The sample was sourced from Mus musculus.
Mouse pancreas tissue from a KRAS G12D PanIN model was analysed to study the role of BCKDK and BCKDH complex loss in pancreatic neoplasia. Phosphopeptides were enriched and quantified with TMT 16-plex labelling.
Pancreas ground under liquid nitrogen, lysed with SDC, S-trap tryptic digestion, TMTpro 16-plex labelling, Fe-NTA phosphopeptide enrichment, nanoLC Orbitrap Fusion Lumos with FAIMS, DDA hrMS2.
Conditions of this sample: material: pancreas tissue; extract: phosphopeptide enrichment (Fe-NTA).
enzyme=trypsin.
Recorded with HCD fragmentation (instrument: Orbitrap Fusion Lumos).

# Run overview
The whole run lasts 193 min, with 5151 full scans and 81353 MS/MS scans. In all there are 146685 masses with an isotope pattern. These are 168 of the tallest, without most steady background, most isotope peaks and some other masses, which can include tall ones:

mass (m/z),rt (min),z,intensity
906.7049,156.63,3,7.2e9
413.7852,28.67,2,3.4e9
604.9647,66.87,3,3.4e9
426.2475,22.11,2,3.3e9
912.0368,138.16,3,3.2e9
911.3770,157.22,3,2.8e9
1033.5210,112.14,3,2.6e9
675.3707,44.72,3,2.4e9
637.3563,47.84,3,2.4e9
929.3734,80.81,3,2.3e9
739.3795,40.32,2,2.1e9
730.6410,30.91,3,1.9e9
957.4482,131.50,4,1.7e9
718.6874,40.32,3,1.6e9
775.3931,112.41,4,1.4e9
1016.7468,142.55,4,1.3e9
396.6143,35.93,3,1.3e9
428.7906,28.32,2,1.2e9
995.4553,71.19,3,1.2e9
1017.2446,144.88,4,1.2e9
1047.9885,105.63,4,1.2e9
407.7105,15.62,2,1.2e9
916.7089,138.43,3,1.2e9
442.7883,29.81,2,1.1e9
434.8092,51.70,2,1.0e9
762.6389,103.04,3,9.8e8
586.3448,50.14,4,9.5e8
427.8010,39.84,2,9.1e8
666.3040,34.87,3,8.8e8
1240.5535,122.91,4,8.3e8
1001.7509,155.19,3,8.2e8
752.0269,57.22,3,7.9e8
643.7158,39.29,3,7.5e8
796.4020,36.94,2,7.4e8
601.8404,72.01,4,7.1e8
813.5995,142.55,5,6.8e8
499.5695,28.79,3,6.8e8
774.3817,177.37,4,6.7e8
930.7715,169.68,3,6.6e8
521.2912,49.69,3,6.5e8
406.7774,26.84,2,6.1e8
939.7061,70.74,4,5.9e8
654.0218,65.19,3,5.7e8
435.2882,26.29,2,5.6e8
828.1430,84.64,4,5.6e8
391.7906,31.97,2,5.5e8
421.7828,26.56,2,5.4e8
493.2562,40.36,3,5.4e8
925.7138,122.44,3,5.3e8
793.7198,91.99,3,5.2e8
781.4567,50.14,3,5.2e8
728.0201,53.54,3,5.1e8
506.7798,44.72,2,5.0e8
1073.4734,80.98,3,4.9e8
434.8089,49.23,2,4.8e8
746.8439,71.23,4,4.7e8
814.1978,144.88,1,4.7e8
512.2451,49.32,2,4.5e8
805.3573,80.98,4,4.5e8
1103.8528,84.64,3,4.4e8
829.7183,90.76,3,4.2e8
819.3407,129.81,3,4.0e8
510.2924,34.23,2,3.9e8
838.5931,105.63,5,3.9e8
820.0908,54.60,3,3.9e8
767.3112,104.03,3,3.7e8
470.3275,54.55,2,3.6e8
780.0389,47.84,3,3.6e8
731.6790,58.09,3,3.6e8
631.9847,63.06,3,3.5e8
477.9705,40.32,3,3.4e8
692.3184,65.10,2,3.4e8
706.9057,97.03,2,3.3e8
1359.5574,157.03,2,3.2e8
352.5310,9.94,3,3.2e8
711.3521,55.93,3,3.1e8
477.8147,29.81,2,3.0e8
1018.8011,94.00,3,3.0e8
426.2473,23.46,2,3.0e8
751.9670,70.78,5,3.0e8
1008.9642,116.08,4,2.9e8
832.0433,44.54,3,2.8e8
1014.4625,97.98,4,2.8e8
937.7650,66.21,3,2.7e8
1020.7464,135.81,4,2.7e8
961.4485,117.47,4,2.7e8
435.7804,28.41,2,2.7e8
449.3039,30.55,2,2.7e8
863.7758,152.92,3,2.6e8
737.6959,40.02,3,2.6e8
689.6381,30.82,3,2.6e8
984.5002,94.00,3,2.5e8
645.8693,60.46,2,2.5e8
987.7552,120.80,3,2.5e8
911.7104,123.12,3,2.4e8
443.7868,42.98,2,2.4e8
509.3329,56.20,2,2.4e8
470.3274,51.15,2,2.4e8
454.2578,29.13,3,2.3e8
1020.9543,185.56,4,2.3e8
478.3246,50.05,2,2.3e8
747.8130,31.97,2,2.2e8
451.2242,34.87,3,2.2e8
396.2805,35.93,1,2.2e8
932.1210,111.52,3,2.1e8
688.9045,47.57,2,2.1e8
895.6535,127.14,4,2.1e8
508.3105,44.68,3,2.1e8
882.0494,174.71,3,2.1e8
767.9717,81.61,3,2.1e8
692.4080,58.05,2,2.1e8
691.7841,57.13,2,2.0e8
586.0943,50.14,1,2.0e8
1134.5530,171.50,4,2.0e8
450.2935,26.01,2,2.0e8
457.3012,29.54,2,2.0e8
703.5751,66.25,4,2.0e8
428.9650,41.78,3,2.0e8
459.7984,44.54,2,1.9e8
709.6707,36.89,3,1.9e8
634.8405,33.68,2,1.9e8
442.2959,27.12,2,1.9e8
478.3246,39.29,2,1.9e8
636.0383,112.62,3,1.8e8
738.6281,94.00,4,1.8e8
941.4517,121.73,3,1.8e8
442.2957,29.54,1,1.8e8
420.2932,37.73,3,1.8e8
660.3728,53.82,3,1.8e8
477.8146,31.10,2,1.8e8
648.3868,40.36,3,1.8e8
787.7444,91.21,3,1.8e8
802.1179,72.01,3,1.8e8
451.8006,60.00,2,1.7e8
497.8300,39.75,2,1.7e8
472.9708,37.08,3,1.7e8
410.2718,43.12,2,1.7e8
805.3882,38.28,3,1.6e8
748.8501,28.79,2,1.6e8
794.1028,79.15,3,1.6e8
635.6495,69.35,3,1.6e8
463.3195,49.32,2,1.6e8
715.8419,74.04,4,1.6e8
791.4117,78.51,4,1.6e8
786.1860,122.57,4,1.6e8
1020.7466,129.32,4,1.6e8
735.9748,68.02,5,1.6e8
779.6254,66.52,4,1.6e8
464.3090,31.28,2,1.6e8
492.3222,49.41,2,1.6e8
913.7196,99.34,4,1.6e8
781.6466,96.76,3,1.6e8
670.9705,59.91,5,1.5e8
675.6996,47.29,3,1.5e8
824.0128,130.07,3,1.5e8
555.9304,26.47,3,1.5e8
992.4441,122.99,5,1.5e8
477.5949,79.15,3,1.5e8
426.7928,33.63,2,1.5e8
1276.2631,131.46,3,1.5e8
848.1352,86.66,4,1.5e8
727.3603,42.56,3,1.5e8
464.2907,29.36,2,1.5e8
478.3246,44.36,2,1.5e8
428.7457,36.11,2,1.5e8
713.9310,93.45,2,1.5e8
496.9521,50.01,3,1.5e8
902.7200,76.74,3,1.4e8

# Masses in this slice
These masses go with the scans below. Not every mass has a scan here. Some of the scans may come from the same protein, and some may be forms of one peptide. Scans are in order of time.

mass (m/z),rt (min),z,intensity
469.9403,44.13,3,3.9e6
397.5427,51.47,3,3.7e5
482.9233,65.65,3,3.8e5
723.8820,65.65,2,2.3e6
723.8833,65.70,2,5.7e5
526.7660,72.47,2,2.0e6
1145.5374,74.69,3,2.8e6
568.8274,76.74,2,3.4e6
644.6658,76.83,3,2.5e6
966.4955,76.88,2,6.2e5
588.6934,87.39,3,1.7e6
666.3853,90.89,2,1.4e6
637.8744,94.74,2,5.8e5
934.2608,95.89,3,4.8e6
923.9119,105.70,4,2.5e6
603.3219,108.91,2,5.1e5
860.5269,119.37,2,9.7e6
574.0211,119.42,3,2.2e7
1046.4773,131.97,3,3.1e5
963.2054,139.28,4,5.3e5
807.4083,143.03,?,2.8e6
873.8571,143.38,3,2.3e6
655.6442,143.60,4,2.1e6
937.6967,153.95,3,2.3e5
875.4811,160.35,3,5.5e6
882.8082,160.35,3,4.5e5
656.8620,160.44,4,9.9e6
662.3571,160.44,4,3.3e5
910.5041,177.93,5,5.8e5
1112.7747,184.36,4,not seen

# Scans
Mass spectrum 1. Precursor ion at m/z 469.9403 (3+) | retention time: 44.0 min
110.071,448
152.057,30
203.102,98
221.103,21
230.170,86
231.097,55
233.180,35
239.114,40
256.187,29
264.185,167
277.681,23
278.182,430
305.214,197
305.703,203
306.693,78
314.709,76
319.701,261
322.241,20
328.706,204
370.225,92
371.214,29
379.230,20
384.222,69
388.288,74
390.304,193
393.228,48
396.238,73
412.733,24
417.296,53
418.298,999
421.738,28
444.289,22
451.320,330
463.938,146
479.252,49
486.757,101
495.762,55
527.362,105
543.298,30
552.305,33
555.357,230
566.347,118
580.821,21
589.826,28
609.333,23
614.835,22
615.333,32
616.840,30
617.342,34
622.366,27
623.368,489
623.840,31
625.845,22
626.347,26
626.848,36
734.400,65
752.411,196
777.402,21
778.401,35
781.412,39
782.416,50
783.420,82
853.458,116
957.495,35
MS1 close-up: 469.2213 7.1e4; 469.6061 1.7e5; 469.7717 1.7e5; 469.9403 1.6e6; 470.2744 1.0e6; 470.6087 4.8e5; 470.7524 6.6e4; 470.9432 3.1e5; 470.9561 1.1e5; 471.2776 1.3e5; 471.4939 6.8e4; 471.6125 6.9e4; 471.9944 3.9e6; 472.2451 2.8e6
ID: [TMTpro]-LHTEGDK[TMTpro]
Posterior probability: 99%
Other candidates: -
Source protein: Complement component 1 Q subcomponent-binding protein, mitochondrial (C1qbp, O35658)
Fragment matches:
- immonium H, 110.07
- int TE-CO, 203.10
- int HT-H2O, 221.10
- int TE, 231.10
- int HT, 239.11
- b2 2+, 278.18
- cleaved tag, 305.21
- b3-H2O 2+, 319.70
- b3 2+, 328.71
- b4-H2O 2+, 384.22
- a1, 390.30
- b4 2+, 393.23
- b5-H2O 2+, 412.73
- b1, 418.30
- b5 2+, 421.74
- y1, 451.32
- p-H2O 3+, 463.94
- b6 2+, 479.25
- y6-H2O 2+, 486.76
- y6 2+, 495.76
- a2, 527.36
- b2, 555.36
- y2, 566.35
- y3, 623.37
- y4-H2O, 734.40
- y4, 752.41
- y5, 853.46
- b6, 957.50

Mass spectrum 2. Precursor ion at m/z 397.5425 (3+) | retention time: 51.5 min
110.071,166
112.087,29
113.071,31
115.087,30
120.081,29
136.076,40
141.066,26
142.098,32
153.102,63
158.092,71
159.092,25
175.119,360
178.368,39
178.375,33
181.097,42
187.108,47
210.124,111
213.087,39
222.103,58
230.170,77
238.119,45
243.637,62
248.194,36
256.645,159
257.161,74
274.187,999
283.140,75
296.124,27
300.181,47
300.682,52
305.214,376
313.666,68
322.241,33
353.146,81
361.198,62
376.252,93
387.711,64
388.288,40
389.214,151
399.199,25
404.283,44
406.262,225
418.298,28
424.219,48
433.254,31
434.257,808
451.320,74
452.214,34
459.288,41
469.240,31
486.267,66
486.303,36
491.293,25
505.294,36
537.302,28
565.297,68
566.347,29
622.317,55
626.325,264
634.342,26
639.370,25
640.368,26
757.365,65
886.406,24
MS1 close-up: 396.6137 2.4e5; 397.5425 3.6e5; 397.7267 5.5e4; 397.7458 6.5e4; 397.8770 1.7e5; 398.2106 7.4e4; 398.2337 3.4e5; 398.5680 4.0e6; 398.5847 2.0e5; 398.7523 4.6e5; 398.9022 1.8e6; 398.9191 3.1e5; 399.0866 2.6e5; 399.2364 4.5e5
ID: [TMTpro]-EMGT[Dehydrated]PDVR
Posterior probability: 90%
Other candidates: -
Source protein: Large ribosomal subunit protein eL31 (Rpl31, P62900)
Fragment matches:
- immonium R-NH3, 112.09
- int GT[Dehydrated]-CO, 113.07
- int GT[Dehydrated], 141.07
- int T[Dehydrated]P-CO, 153.10
- y1-NH3, 158.09
- y1, 175.12
- int T[Dehydrated]P, 181.10
- int PD, 213.09
- int GT[Dehydrated]P, 238.12
- y4 2+, 243.64
- y2-NH3, 257.16
- y2, 274.19
- int T[Dehydrated]PD, 296.12
- cleaved tag, 305.21
- y6 2+, 313.67
- int GT[Dehydrated]PD, 353.15
- y3, 389.21
- a1, 406.26
- b1, 434.26
- y4-NH3, 469.24
- y4, 486.27
- a2, 537.30
- b2, 565.30
- b3, 622.32
- y6, 626.33
- y7, 757.37

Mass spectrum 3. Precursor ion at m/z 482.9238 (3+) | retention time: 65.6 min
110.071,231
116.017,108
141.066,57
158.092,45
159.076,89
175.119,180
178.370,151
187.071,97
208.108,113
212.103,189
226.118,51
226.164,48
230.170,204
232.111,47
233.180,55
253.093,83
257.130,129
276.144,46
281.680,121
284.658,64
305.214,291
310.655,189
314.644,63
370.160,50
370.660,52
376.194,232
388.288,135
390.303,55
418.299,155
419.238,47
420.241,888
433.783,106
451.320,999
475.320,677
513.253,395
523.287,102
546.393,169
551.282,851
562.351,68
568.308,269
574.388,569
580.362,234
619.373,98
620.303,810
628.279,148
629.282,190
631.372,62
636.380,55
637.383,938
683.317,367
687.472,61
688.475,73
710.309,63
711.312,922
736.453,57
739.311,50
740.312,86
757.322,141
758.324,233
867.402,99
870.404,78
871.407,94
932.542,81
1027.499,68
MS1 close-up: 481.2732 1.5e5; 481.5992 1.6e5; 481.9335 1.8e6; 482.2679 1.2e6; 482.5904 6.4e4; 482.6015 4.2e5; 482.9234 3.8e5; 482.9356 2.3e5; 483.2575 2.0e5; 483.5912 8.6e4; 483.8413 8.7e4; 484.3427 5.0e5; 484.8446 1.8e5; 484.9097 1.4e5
ID: [TMTpro]-DMC[Carbamidomethyl]VGEK[TMTpro]
Posterior probability: 99%
Other candidates: -
Source protein: Peptidyl-prolyl cis-trans isomerase FKBP11 (Fkbp11, Q9D1M7)
Fragment matches:
- int GE-CO, 159.08
- int GE, 187.07
- y1 2+, 226.16
- y2-H2O 2+, 281.68
- cleaved tag, 305.21
- b1, 420.24
- y1, 451.32
- a2, 523.29
- b2, 551.28
- y2-H2O, 562.35
- y2, 580.36
- y3-H2O, 619.37
- y3, 637.38
- a3, 683.32
- b3, 711.31
- y4, 736.45
- b5, 867.40

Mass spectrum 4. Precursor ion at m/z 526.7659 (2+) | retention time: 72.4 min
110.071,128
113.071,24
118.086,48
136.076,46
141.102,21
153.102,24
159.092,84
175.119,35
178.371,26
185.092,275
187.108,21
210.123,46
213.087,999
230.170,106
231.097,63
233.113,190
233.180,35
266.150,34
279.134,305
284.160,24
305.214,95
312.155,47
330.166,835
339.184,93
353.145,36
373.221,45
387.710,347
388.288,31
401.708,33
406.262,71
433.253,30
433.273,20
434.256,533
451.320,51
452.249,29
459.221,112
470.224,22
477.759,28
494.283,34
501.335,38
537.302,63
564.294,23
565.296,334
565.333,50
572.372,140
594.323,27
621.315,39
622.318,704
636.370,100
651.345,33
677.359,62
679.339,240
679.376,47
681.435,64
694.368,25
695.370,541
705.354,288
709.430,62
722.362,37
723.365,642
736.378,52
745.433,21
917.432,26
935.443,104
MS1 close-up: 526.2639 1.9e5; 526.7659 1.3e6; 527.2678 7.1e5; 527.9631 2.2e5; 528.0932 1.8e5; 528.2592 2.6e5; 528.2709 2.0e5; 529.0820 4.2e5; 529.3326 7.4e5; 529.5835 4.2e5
Against scan 2, the neutral mass is about 138.09 Da lighter. The peaks in common include scan 2's b1, b2 and b3.
ID: [TMTpro]-EMGTPDV
Posterior probability: 99%
Other candidates: -
Source protein: Large ribosomal subunit protein eL31 (Rpl31, P62900)
Fragment matches:
- y1, 118.09
- int PD-CO, 185.09
- int PD, 213.09
- y2, 233.11
- cleaved tag, 305.21
- y3-H2O, 312.16
- y3, 330.17
- a1, 406.26
- b1, 434.26
- y5-H2O, 470.22
- a2, 537.30
- b2, 565.30
- a3, 594.32
- b3, 622.32
- a4, 695.37
- b4-H2O, 705.35
- b4, 723.37
- b6-H2O, 917.43
- b6, 935.44

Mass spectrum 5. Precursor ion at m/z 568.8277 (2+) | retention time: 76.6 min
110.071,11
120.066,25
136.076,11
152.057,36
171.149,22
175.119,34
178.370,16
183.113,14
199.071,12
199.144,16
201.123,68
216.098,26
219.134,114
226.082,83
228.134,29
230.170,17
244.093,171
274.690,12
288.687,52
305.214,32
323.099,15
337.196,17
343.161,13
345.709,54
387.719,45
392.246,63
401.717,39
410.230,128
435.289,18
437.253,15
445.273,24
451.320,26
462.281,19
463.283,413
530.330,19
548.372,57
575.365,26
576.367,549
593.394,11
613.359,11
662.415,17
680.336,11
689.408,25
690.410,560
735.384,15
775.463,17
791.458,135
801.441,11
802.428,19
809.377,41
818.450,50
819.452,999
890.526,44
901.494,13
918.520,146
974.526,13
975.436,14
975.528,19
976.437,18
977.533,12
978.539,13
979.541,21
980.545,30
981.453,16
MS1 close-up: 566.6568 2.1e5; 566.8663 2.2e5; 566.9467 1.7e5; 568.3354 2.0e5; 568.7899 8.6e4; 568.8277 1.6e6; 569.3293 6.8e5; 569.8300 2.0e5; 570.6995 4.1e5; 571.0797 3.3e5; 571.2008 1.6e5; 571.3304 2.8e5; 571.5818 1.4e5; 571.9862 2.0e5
ID: [TMTpro]-SAINEVVT
Posterior probability: 99%
Other candidates: -
Source protein: Large ribosomal subunit protein eL31 (Rpl31, P62900)
Fragment matches:
- y1, 120.07
- int VV-CO, 171.15
- int VV, 199.14
- y2-H2O, 201.12
- int NE-CO, 216.10
- y2, 219.13
- int NE-H2O, 226.08
- int IN, 228.13
- int NE, 244.09
- cleaved tag, 305.21
- int NEV, 343.16
- b1, 392.25
- a2, 435.29
- b2-H2O, 445.27
- b2, 463.28
- a3, 548.37
- b3, 576.37
- a4, 662.42
- b4, 690.41
- a5, 791.46
- b5-H2O, 801.44
- b5-NH3, 802.43
- b5, 819.45
- a6, 890.53
- b6-NH3, 901.49
- b6, 918.52

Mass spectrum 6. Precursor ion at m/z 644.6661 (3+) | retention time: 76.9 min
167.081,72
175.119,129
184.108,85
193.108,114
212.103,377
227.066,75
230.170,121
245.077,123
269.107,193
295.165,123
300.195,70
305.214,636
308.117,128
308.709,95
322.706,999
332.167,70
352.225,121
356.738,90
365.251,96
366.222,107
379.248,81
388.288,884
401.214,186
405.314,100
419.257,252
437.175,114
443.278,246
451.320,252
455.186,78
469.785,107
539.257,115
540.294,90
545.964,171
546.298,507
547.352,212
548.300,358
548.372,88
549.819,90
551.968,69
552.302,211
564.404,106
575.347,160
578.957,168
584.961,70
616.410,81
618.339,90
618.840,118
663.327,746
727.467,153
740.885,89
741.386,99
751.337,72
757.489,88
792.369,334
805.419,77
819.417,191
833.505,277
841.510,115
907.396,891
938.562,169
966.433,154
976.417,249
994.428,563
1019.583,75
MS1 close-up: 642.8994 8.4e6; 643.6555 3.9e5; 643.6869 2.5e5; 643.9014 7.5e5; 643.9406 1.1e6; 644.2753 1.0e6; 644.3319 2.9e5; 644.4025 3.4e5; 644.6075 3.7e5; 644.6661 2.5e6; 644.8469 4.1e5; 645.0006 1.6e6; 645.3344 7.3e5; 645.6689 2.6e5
ID: [TMTpro]-NEDEDSPNK[TMTpro]LY
Posterior probability: 99%
Other candidates: -
Source protein: Large ribosomal subunit protein eL31 (Rpl31, P62900)
Fragment matches:
- y2, 295.17
- cleaved tag, 305.21
- b1, 419.26
- y5 2+, 469.79
- b2, 548.30
- b3, 663.33
- y3, 727.47
- int PNK[TMTpro]L, 757.49
- b4, 792.37
- b9 2+, 819.42
- y4, 841.51
- b5, 907.40
- y5, 938.56
- a6, 966.43
- b6-H2O, 976.42
- b6, 994.43

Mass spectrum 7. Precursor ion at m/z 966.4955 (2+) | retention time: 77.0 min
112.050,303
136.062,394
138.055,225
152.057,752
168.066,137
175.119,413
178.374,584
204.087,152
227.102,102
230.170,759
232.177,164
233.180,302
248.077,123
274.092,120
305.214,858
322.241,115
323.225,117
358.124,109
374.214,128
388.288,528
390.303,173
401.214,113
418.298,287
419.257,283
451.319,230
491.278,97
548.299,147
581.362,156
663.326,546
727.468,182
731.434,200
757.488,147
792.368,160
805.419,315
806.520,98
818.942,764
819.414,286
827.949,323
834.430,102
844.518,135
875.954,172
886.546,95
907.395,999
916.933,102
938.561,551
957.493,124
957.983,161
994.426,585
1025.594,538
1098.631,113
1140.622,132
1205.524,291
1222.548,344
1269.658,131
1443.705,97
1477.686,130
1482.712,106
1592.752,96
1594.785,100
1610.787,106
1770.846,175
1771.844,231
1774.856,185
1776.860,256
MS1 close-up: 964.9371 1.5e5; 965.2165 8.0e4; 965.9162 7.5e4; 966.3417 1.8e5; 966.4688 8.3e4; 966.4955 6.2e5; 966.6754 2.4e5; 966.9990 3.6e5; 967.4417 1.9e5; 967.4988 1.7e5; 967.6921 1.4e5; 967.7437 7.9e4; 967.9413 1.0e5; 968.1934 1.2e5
The same neutral mass as scan 6, in a different charge state and at about the same time. The peaks in common include that scan's b2, b3, b4, b5, b6, b9 2+, y3 and y5.
ID: [TMTpro]-NEDEDSPNK[TMTpro]LY
Posterior probability: 99%
Other candidates: -
Source protein: Large ribosomal subunit protein eL31 (Rpl31, P62900)
Fragment matches:
- cleaved tag, 305.21
- b1, 419.26
- b2, 548.30
- b3, 663.33
- y3, 727.47
- int SPNK[TMTpro], 731.43
- int PNK[TMTpro]L, 757.49
- b4, 792.37
- b9 2+, 819.41
- b10 2+, 875.95
- b5, 907.40
- y5, 938.56
- p-H2O 2+, 957.49
- p-NH3 2+, 957.98
- b6, 994.43
- y6, 1025.59
- y7, 1140.62
- b8, 1205.52
- y8, 1269.66

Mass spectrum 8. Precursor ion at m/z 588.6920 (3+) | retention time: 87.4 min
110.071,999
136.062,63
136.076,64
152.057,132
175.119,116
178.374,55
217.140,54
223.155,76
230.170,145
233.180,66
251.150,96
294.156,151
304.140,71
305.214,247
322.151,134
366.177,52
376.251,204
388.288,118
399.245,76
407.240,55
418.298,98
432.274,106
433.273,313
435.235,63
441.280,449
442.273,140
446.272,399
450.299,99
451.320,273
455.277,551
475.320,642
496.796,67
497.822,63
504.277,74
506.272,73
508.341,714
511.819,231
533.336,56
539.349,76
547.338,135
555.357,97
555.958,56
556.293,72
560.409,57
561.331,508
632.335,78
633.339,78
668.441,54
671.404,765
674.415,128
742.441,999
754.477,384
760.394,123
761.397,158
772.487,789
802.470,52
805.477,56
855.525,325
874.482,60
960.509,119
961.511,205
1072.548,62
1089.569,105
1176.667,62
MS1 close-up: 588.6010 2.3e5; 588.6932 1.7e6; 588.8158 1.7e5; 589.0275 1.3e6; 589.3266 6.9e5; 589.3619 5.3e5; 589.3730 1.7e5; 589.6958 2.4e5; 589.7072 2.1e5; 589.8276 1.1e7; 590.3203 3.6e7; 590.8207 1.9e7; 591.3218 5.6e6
ID: [TMTpro]-AVIPSHLAYGK[TMTpro]
Posterior probability: 99%
Other candidates: -
Source protein: Peptidyl-prolyl cis-trans isomerase FKBP11 (Fkbp11, Q9D1M7)
Fragment matches:
- immonium H, 110.07
- immonium Y, 136.08
- int HL-CO, 223.16
- int HL, 251.15
- int PSH-H2O, 304.14
- cleaved tag, 305.21
- int PSH, 322.15
- b1, 376.25
- int IPSH, 435.24
- b6-H2O 2+, 446.27
- y1, 451.32
- b6 2+, 455.28
- b2, 475.32
- y6 2+, 496.80
- int PSHLA, 506.27
- y2, 508.34
- b7 2+, 511.82
- b8 2+, 547.34
- a3, 560.41
- y3, 671.40
- y4, 742.44
- b5-H2O, 754.48
- b5, 772.49
- y5, 855.53
- y8, 1176.67
Likely also present: [TMTpro]-QQIQSIQQSIER [z=3] - y1 175.12, y4 504.28, b2 561.33, y5 632.34, b3 674.42, y6 760.39, b4 802.47, y8 960.51

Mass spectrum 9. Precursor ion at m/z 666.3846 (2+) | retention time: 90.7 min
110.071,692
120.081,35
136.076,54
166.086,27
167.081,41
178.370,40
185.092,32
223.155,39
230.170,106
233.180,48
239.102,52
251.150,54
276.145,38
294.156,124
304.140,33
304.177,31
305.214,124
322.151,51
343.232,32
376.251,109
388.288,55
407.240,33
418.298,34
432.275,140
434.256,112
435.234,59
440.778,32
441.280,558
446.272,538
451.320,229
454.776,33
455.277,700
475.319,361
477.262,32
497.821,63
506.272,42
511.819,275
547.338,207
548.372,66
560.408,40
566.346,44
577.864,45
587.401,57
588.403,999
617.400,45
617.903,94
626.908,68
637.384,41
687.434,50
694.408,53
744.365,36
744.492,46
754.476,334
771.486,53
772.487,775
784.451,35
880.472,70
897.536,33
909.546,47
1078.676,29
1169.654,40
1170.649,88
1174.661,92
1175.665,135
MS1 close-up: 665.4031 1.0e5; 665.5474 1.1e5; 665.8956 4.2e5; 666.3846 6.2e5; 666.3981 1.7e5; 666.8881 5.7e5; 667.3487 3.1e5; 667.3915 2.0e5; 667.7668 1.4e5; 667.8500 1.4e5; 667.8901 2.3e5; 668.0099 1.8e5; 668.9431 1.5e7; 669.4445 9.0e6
Compared with scan 8, this peptide measures about 432.30 Da lighter. Shared peaks include that scan's b1, b2, b5, b6 2+, b7 2+ and b8 2+. Moved by the same mass: scan 8's y3 to 239.10 (y2 here), y8 to 744.37 (y7 here).
ID: [TMTpro]-AVIPSHLAYG
Posterior probability: 99%
Other candidates: -
Source protein: Peptidyl-prolyl cis-trans isomerase FKBP11 (Fkbp11, Q9D1M7)
Fragment matches:
- immonium H, 110.07
- immonium Y, 136.08
- int PS-H2O, 167.08
- int PS, 185.09
- int HL-CO, 223.16
- y2, 239.10
- int HL, 251.15
- int PSH-H2O, 304.14
- cleaved tag, 305.21
- int PSH, 322.15
- b1, 376.25
- int IPSH, 435.23
- b6-H2O 2+, 446.27
- b6 2+, 455.28
- b2, 475.32
- int PSHLA, 506.27
- b7 2+, 511.82
- b8 2+, 547.34
- a3, 560.41
- b3, 588.40
- y7, 744.37
- a5, 744.49
- b5-H2O, 754.48
- b5, 772.49
- b6, 909.55

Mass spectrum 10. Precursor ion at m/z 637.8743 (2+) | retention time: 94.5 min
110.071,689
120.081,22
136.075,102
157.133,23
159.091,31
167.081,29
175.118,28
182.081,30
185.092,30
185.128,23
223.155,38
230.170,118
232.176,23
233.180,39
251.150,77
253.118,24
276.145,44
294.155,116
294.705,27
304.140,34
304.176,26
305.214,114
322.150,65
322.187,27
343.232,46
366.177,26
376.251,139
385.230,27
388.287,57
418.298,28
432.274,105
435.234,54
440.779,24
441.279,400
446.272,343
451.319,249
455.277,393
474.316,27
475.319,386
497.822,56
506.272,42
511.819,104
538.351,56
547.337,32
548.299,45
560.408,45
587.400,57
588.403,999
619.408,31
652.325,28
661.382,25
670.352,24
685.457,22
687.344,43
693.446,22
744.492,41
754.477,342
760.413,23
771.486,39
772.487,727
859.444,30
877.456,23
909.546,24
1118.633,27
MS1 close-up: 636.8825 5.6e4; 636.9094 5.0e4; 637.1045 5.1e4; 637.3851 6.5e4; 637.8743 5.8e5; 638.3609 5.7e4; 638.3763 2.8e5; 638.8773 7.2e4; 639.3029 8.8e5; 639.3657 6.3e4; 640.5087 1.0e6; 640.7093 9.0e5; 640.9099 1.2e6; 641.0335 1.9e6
Compared with scan 9, the neutral mass is about 57.02 Da lighter. Recurring here: scan 9's b1, b2, b3, b5, b6, b6 2+, b7 2+ and b8 2+. Moved by the same mass: scan 9's y2 to 182.08 (y1 here), y7 to 687.34 (y6 here).
ID: [TMTpro]-AVIPSHLAY
Posterior probability: 99%
Other candidates: -
Source protein: Peptidyl-prolyl cis-trans isomerase FKBP11 (Fkbp11, Q9D1M7)
Fragment matches:
- immonium H, 110.07
- immonium Y, 136.08
- int LA-CO, 157.13
- int PS-H2O, 167.08
- y1, 182.08
- int PS, 185.09
- int LA, 185.13
- int HL-CO, 223.16
- int HL, 251.15
- y2, 253.12
- int PSH-H2O, 304.14
- cleaved tag, 305.21
- int PSH, 322.15
- int HLA, 322.19
- b1, 376.25
- int IPSH, 435.23
- b6-H2O 2+, 446.27
- b6 2+, 455.28
- b2, 475.32
- int PSHLA, 506.27
- b7 2+, 511.82
- b8 2+, 547.34
- a3, 560.41
- b3, 588.40
- b4, 685.46
- y6, 687.34
- a5, 744.49
- b5-H2O, 754.48
- b5, 772.49
- b6, 909.55

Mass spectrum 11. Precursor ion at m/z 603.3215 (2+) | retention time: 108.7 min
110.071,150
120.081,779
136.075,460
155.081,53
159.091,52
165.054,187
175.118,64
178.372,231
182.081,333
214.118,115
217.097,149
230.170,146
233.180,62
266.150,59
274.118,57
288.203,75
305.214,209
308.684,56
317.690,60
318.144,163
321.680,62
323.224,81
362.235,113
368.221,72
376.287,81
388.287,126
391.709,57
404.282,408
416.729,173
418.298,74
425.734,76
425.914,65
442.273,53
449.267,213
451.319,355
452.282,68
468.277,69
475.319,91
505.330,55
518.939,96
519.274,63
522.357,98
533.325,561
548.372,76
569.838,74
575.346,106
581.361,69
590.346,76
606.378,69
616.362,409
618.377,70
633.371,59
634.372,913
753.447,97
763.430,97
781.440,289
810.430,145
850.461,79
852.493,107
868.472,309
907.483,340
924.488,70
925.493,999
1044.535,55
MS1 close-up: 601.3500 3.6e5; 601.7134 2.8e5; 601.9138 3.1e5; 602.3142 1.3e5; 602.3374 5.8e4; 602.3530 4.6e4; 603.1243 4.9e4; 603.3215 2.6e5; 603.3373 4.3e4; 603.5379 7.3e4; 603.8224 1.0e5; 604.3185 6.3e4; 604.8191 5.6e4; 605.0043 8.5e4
ID: [TMTpro]-VETFSGVY
Posterior probability: 99%
Other candidates: -
Source protein: Small ribosomal subunit protein eS7 (Rps7, P62082)
Fragment matches:
- immonium F, 120.08
- immonium Y, 136.08
- y1, 182.08
- cleaved tag, 305.21
- a1, 376.29
- b1, 404.28
- a2, 505.33
- b2, 533.33
- a3, 606.38
- b3-H2O, 616.36
- b3, 634.37
- a4, 753.45
- b4-H2O, 763.43
- b4, 781.44
- b5-H2O, 850.46
- b5, 868.47
- b6-H2O, 907.48
- b6, 925.49

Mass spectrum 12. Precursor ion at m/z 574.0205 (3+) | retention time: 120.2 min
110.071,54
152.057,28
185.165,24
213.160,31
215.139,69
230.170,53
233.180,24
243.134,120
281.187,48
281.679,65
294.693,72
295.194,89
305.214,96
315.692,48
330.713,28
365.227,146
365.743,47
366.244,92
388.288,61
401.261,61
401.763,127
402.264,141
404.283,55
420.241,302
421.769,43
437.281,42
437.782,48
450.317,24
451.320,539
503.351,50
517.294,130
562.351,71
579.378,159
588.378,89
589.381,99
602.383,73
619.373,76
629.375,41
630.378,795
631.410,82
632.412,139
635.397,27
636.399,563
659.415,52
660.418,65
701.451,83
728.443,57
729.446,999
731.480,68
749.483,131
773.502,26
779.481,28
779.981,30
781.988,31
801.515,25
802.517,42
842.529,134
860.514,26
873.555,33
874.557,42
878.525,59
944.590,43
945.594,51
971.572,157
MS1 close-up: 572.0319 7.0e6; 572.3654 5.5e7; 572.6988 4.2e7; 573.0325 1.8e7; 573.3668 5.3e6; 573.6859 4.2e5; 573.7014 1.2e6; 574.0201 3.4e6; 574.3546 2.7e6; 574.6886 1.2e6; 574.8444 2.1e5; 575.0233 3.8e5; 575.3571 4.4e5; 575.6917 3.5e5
ID: [TMTpro]-DPLVIELGQK[TMTpro]
Posterior probability: 99%
Other candidates: -
Source protein: Peptidyl-prolyl cis-trans isomerase FKBP11 (Fkbp11, Q9D1M7)
Fragment matches:
- int LV-CO, 185.17
- int LV, 213.16
- int IE-CO, 215.14
- int IE, 243.13
- y2-NH3 2+, 281.68
- cleaved tag, 305.21
- b1, 420.24
- y1, 451.32
- b2, 517.29
- y2-NH3, 562.35
- y2, 579.38
- y8 2+, 602.38
- y3-NH3, 619.37
- b3, 630.38
- y3, 636.40
- a4, 701.45
- b4, 729.45
- y4, 749.48
- b5, 842.53
- y5-H2O, 860.51
- y5, 878.53
- b6, 971.57

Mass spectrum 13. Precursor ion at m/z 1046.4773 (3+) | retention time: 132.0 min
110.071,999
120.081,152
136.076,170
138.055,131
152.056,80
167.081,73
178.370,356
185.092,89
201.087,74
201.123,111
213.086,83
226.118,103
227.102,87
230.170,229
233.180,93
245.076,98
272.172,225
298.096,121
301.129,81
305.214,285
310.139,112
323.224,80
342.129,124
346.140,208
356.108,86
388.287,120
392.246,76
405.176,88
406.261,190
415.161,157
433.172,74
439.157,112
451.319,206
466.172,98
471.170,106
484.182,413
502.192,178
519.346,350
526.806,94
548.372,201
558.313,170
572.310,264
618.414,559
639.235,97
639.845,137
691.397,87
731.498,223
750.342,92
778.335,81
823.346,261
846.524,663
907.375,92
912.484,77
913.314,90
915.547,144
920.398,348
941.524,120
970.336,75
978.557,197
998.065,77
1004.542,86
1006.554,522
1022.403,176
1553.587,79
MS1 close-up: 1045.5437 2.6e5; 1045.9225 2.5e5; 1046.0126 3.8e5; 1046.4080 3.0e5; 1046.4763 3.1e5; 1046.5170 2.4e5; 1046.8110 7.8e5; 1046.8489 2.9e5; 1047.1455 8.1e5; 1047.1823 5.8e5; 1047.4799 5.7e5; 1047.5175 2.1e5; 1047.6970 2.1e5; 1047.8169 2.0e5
ID: [TMTpro]-TLVLDC[Carbamidomethyl]HYPEDEIGHEDEAESDIF
Posterior probability: 85%
Other candidates: -
Source protein: Complement component 1 Q subcomponent-binding protein, mitochondrial (C1qbp, O35658)
Fragment matches:
- immonium H, 110.07
- immonium F, 120.08
- immonium Y, 136.08
- cleaved tag, 305.21
- int PED, 342.13
- b1, 406.26
- int GHED, 439.16
- int PEDE, 471.17
- b2, 519.35
- b7 2+, 572.31
- b3, 618.41
- b4, 731.50
- b5, 846.52
- a6, 978.56
- b6, 1006.55

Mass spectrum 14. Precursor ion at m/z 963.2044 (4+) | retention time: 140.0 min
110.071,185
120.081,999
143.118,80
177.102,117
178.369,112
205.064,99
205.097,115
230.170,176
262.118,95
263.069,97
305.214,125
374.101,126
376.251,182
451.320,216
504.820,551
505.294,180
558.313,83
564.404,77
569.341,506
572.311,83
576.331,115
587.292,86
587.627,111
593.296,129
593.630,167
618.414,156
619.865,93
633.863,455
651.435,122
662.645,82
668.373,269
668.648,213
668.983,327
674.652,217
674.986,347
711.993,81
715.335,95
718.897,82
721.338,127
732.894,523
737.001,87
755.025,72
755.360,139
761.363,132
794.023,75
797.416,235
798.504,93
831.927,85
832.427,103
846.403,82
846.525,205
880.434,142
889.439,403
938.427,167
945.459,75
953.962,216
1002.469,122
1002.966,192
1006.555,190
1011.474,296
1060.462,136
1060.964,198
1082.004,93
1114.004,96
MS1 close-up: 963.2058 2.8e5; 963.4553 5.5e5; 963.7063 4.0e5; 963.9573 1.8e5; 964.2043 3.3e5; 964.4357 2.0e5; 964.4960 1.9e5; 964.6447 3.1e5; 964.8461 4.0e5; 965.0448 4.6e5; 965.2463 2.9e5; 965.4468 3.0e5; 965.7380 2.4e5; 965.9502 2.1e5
Against scan 13, this peptide measures about 712.38 Da heavier. Shared peaks include that scan's b3, b5, b6 and b7 2+.
ID: [TMTpro]-TLVLDC[Carbamidomethyl]HY[Phospho]PEDEIGHEDEAESDIFSIK[TMTpro]
Posterior probability: 70%
Other candidates: [TMTpro]-TLVLDC[Carbamidomethyl]HYPEDEIGHEDEAES[Phospho]DIFSIK[TMTpro] 20%
The peaks do not settle the modification site.
Source protein: Complement component 1 Q subcomponent-binding protein, mitochondrial (C1qbp, O35658)
Fragment matches, assuming the first:
- immonium H, 110.07
- immonium F, 120.08
- cleaved tag, 305.21
- y1, 451.32
- y6-NH3 2+, 505.29
- y2, 564.40
- b7 2+, 572.31
- b3, 618.41
- y3, 651.44
- y4, 798.50
- b5, 846.53
- b6, 1006.56

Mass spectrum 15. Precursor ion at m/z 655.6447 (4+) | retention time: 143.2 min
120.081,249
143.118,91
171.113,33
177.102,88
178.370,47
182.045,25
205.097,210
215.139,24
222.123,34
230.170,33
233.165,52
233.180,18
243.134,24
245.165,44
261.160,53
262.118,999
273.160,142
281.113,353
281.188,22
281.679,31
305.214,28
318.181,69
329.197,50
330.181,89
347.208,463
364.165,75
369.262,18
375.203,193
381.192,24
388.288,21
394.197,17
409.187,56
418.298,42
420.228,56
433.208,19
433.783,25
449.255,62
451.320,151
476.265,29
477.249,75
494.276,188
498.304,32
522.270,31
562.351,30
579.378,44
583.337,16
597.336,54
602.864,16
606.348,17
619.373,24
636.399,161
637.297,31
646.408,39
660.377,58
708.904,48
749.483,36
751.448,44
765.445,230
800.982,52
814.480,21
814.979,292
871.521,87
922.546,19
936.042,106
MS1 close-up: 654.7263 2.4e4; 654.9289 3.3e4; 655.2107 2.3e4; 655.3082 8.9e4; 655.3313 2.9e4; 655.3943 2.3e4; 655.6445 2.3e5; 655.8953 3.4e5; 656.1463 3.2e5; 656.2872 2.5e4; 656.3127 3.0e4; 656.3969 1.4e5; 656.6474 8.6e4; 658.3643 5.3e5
Against scan 12, the neutral mass is about 899.51 Da heavier. Shared peaks include that scan's y1, y2, y3 and y4.
ID: [TMTpro]-IIDTSLTRDPLVIELGQK[TMTpro]
Posterior probability: 99%
Other candidates: -
Source protein: Peptidyl-prolyl cis-trans isomerase FKBP11 (Fkbp11, Q9D1M7)
Fragment matches:
- y2-NH3 2+, 281.68
- cleaved tag, 305.21
- b1, 418.30
- y1, 451.32
- y2-NH3, 562.35
- y2, 579.38
- b8 2+, 602.86
- y3-NH3, 619.37
- y3, 636.40
- b3, 646.41
- b9 2+, 660.38
- b10 2+, 708.90
- y4, 749.48
- b11 2+, 765.45
- b12 2+, 814.98
- b13 2+, 871.52
- b14 2+, 936.04

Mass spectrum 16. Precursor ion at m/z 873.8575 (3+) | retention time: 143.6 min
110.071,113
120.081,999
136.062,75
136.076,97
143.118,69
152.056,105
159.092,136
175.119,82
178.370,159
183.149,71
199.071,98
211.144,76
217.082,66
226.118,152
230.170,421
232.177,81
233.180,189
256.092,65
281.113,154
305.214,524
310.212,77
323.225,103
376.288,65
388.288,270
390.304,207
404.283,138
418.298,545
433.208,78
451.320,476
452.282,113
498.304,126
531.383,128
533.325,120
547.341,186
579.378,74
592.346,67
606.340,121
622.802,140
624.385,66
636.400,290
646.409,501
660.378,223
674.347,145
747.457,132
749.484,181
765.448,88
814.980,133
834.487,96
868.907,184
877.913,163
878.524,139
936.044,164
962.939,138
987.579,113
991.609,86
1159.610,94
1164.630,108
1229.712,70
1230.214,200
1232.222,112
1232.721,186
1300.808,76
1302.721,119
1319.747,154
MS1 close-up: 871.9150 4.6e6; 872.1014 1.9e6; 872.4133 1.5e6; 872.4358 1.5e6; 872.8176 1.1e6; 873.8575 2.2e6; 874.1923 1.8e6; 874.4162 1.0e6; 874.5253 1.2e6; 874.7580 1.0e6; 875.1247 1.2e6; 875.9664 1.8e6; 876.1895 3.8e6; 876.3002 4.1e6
The same neutral mass as scan 15, at another charge and at about the same time. Shared peaks include scan 15's b9 2+, b11 2+, b12 2+, b14 2+, y1, y2, y3 and y4.
ID: [TMTpro]-IIDTSLTRDPLVIELGQK[TMTpro]
Posterior probability: 99%
Other candidates: -
Source protein: Peptidyl-prolyl cis-trans isomerase FKBP11 (Fkbp11, Q9D1M7)
Fragment matches:
- cleaved tag, 305.21
- int PLV, 310.21
- a1, 390.30
- b1, 418.30
- y1, 451.32
- b2, 531.38
- y2, 579.38
- y3, 636.40
- b3, 646.41
- b9 2+, 660.38
- b4, 747.46
- y4, 749.48
- b11 2+, 765.45
- b12 2+, 814.98
- b5, 834.49
- y5, 878.52
- b14 2+, 936.04
- y15 2+, 987.58
- y6, 991.61
- y9, 1300.81
- b9-NH3, 1302.72
- b9, 1319.75

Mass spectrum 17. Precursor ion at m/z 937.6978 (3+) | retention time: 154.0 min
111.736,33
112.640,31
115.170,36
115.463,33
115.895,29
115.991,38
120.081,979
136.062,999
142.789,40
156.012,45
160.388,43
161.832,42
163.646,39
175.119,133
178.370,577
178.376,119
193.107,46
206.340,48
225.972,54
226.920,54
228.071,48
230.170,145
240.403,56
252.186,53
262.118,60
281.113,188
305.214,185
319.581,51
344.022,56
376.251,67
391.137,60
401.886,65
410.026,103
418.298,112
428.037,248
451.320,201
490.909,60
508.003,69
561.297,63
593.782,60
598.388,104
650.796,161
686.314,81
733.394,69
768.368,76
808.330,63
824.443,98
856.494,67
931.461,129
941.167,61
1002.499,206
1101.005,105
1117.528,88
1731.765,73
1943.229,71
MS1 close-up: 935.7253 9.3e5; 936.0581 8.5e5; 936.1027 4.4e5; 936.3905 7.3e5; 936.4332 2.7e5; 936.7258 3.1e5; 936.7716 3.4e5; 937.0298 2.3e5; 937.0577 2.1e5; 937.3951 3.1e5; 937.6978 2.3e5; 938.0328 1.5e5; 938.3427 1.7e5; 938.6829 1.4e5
ID: not identified

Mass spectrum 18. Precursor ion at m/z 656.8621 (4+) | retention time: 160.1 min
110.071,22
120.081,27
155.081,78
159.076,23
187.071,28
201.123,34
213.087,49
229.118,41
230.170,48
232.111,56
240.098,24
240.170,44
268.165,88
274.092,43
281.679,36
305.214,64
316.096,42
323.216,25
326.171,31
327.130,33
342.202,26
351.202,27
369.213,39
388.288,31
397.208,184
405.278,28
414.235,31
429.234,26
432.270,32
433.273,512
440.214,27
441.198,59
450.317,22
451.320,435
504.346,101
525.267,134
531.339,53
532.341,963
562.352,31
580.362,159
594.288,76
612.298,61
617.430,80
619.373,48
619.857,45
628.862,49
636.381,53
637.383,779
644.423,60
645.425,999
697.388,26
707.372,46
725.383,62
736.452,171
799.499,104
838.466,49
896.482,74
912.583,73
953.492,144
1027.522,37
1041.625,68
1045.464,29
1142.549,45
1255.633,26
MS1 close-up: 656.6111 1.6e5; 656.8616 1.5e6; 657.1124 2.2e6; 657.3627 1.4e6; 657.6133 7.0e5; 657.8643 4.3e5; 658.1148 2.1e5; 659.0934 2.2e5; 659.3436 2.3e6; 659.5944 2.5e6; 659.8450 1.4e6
Relative to scan 3, the neutral mass is about 1177.67 Da heavier. Shared peaks include scan 3's y1, y2, y3 and y4.
ID: [TMTpro]-QVIPGLEQSLLDMC[Carbamidomethyl]VGEK[TMTpro]
Posterior probability: 99%
Other candidates: -
Source protein: Peptidyl-prolyl cis-trans isomerase FKBP11 (Fkbp11, Q9D1M7)
Fragment matches:
- int PG, 155.08
- int GE-CO, 159.08
- int GE, 187.07
- int SL, 201.12
- int LD, 229.12
- int IPG, 268.17
- y2-H2O 2+, 281.68
- cleaved tag, 305.21
- int LLD, 342.20
- int PGLE, 397.21
- a1, 405.28
- int SLLD, 429.23
- b1, 433.27
- y1, 451.32
- a2, 504.35
- int PGLEQ, 525.27
- b2, 532.34
- y2-H2O, 562.35
- y2, 580.36
- int PGLEQS, 612.30
- a3, 617.43
- y3-H2O, 619.37
- y3, 637.38
- b3, 645.43
- y4, 736.45
- b5, 799.50
- y5, 896.48
- b6, 912.58
- y6, 1027.52
- b7, 1041.63
- y7, 1142.55
- y8, 1255.63

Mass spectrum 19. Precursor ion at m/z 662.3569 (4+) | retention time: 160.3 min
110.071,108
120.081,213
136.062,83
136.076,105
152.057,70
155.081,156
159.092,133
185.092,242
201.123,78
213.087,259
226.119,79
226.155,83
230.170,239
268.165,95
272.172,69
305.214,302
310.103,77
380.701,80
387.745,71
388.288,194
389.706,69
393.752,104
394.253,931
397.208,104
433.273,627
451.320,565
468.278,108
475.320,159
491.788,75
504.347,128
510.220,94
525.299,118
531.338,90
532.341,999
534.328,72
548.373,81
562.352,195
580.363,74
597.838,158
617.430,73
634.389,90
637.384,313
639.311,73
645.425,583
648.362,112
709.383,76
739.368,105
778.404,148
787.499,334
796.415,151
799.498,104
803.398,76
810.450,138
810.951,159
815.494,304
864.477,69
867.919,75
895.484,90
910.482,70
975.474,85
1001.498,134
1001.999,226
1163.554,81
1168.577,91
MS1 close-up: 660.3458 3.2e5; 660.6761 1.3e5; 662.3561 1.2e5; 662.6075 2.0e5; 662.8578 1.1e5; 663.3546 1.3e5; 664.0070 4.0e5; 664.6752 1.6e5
Compared with scan 18, this peptide measures about 21.98 Da heavier. The peaks in common include that scan's b1, b2, b3, b5, y1, y2 and y3.
ID: [TMTpro]-QVIPGLEQSLLDMC[Carbamidomethyl]VGEK[TMTpro] and a sodium ion in place of a proton (+21.982 Da), position not fixed by the fragments
Posterior probability: 90%
Other candidates: -
Source protein: Peptidyl-prolyl cis-trans isomerase FKBP11 (Fkbp11, Q9D1M7)
Fragment matches:
- int IPG, 268.17
- cleaved tag, 305.21
- int PGLE, 397.21
- b1, 433.27
- y1, 451.32
- a2, 504.35
- b2, 532.34
- y2-H2O, 562.35
- y2, 580.36
- a3, 617.43
- y3, 637.38
- y8 2+, 639.31
- b3, 645.43
- y10 2+, 739.37
- b5, 799.50
- y11 2+, 803.40
- y12 2+, 867.92
- y15 2+, 1001.50
- y15 2+ isotope, 1002.00

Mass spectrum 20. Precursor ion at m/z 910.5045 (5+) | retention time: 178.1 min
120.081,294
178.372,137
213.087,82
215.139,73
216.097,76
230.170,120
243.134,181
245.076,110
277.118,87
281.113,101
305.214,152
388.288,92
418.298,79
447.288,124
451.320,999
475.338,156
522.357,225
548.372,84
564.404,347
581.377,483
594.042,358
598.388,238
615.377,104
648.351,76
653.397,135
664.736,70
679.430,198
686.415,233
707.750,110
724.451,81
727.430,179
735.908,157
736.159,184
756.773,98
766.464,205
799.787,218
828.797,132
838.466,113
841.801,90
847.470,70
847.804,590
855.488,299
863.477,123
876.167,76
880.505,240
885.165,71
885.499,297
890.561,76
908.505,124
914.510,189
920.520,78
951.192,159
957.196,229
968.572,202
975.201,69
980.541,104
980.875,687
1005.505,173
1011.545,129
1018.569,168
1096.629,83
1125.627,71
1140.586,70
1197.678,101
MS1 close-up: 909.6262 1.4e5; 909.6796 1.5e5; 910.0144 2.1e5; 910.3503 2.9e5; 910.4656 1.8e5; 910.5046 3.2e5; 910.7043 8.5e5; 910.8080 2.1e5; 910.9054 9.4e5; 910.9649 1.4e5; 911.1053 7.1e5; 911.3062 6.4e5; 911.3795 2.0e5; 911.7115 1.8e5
ID: [TMTpro]-IVK[TMTpro]PN[Deamidated]GEK[TMTpro]PDEFESGISQALLELEMNSDLK[TMTpro]
Posterior probability: 95%
Other candidates: -
Source protein: Small ribosomal subunit protein eS7 (Rps7, P62082)
Fragment matches:
- immonium F, 120.08
- int PN[Deamidated], 213.09
- int LE-CO, 215.14
- int SQ, 216.10
- int LE, 243.13
- int DE, 245.08
- int EF, 277.12
- cleaved tag, 305.21
- b1, 418.30
- y1, 451.32
- b3 2+, 475.34
- y2, 564.40
- b5 2+, 581.38
- b8 3+, 594.04
- b10 3+, 664.74
- y3, 679.43
- b11 3+, 707.75
- b12 3+, 756.77
- y4, 766.46
- b13 3+, 799.79
- b14 3+, 828.80
- b15 3+, 847.80
- y5-NH3, 863.48
- y5, 880.51
- b16 3+, 885.50
- b8 2+, 890.56
- b17 3+, 914.51
- b18 3+, 957.20
- b19 3+, 980.88
- y6, 1011.55
- b20 3+, 1018.57
- y7, 1140.59

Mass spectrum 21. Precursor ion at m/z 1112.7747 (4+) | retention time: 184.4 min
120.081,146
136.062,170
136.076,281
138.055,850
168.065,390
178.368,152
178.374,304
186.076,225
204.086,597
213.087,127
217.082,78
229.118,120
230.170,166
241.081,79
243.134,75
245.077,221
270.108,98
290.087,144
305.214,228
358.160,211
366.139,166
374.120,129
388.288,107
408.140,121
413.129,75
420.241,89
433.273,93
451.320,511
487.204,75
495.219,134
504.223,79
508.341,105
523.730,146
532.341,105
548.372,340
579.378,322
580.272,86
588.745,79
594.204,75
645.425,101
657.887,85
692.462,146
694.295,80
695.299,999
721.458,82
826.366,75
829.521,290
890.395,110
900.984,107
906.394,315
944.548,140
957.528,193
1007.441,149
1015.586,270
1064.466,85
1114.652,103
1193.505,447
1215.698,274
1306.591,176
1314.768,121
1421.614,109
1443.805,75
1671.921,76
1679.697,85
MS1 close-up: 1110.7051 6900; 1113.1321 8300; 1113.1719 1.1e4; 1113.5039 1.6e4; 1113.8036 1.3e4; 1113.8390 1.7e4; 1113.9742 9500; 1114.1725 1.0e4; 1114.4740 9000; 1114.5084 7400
ID: [TMTpro]-DC[Carbamidomethyl]DPNTGEIDEEGYEDEYVLEDLEVTVADHIQK[TMTpro]
Posterior probability: 99%
Other candidates: -
Source protein: Coatomer subunit gamma-1 (Copg1, Q9QZE5)
Fragment matches:
- immonium Y, 136.08
- int DP, 213.09
- int DE-CO, 217.08
- int ID, 229.12
- int EI, 243.13
- int DE, 245.08
- cleaved tag, 305.21
- int EID, 358.16
- int DEE, 374.12
- int YED, 408.14
- b1, 420.24
- y1, 451.32
- int EIDE, 487.20
- y2, 579.38
- b2, 580.27
- y9 2+, 657.89
- y3, 692.46
- b3, 695.30
- y4, 829.52
- y13 2+, 900.98
- b5, 906.39
- y5, 944.55
- y14 2+, 957.53
- b6, 1007.44
- y6, 1015.59
- b7, 1064.47
- y7, 1114.65
- b8, 1193.51
- y8, 1215.70
- b9, 1306.59
- y9, 1314.77
- b10, 1421.61
- y10, 1443.81
- y12, 1671.92
- b12, 1679.70

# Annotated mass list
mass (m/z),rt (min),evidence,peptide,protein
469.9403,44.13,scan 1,[TMTpro]-LHTEGDK[TMTpro],C1qbp
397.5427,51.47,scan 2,[TMTpro]-EMGT[Dehydrated]PDVR,Rpl31
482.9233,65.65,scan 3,[TMTpro]-DMC[Carbamidomethyl]VGEK[TMTpro],Fkbp11
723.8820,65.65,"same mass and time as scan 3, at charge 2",[TMTpro]-DMC[Carbamidomethyl]VGEK[TMTpro],Fkbp11
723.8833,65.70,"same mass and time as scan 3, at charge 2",[TMTpro]-DMC[Carbamidomethyl]VGEK[TMTpro],Fkbp11
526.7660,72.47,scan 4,[TMTpro]-EMGTPDV,Rpl31
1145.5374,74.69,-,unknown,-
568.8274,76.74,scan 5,[TMTpro]-SAINEVVT,Rpl31
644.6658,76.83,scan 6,[TMTpro]-NEDEDSPNK[TMTpro]LY,Rpl31
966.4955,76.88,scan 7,[TMTpro]-NEDEDSPNK[TMTpro]LY,Rpl31
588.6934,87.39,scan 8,[TMTpro]-AVIPSHLAYGK[TMTpro],Fkbp11
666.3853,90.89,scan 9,[TMTpro]-AVIPSHLAYG,Fkbp11
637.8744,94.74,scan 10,[TMTpro]-AVIPSHLAY,Fkbp11
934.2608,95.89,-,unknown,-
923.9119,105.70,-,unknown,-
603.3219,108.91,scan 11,[TMTpro]-VETFSGVY,Rps7
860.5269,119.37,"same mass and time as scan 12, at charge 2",[TMTpro]-DPLVIELGQK[TMTpro],Fkbp11
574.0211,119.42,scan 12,[TMTpro]-DPLVIELGQK[TMTpro],Fkbp11
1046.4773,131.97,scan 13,[TMTpro]-TLVLDC[Carbamidomethyl]HYPEDEIGHEDEAESDIF,C1qbp
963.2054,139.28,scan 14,[TMTpro]-TLVLDC[Carbamidomethyl]HY[Phospho]PEDEIGHEDEAESDIFSIK[TMTpro] (site uncertain),C1qbp
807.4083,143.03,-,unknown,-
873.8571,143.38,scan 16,[TMTpro]-IIDTSLTRDPLVIELGQK[TMTpro],Fkbp11
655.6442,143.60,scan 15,[TMTpro]-IIDTSLTRDPLVIELGQK[TMTpro],Fkbp11
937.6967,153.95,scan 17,unknown,-
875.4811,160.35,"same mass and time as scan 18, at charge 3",[TMTpro]-QVIPGLEQSLLDMC[Carbamidomethyl]VGEK[TMTpro],Fkbp11
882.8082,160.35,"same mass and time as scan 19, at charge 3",[TMTpro]-QVIPGLEQSLLDMC[Carbamidomethyl]VGEK[TMTpro] + a sodium ion in place of a proton (+21.982 Da) (site open),Fkbp11
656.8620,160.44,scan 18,[TMTpro]-QVIPGLEQSLLDMC[Carbamidomethyl]VGEK[TMTpro],Fkbp11
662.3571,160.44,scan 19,"[TMTpro]-QVIPGLEQSLLDMC[Carbamidomethyl]VGEK[TMTpro] plus a sodium ion in place of a proton (+21.982 Da), site not determined",Fkbp11
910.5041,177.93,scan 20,[TMTpro]-IVK[TMTpro]PN[Deamidated]GEK[TMTpro]PDEFESGISQALLELEMNSDLK[TMTpro],Rps7
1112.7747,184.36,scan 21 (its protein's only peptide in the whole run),[TMTpro]-DC[Carbamidomethyl]DPNTGEIDEEGYEDEYVLEDLEVTVADHIQK[TMTpro],Copg1 (rests on one peptide)

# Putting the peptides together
- Scans 1, 13 and 14: 3 peptides of Complement component 1 Q subcomponent-binding protein, mitochondrial (C1qbp, O35658). These scans cover residues 71-77 and 177-203 of its 278 residues.
- Scans 2, 4, 5, 6 and 7: 4 peptides of Large ribosomal subunit protein eL31 (Rpl31, P62900). These scans cover residues 15-22, 56-63 and 93-103 of its 125 residues.
- Scans 3, 8, 9, 10, 12, 15, 16, 18 and 19: 7 peptides of Peptidyl-prolyl cis-trans isomerase FKBP11 (Fkbp11, Q9D1M7). These scans cover residues 73-108 and 111-121 of its 201 residues.
- Scans 11 and 20: 2 peptides of Small ribosomal subunit protein eS7 (Rps7, P62082). These scans cover residues 8-37 and 170-177 of its 194 residues.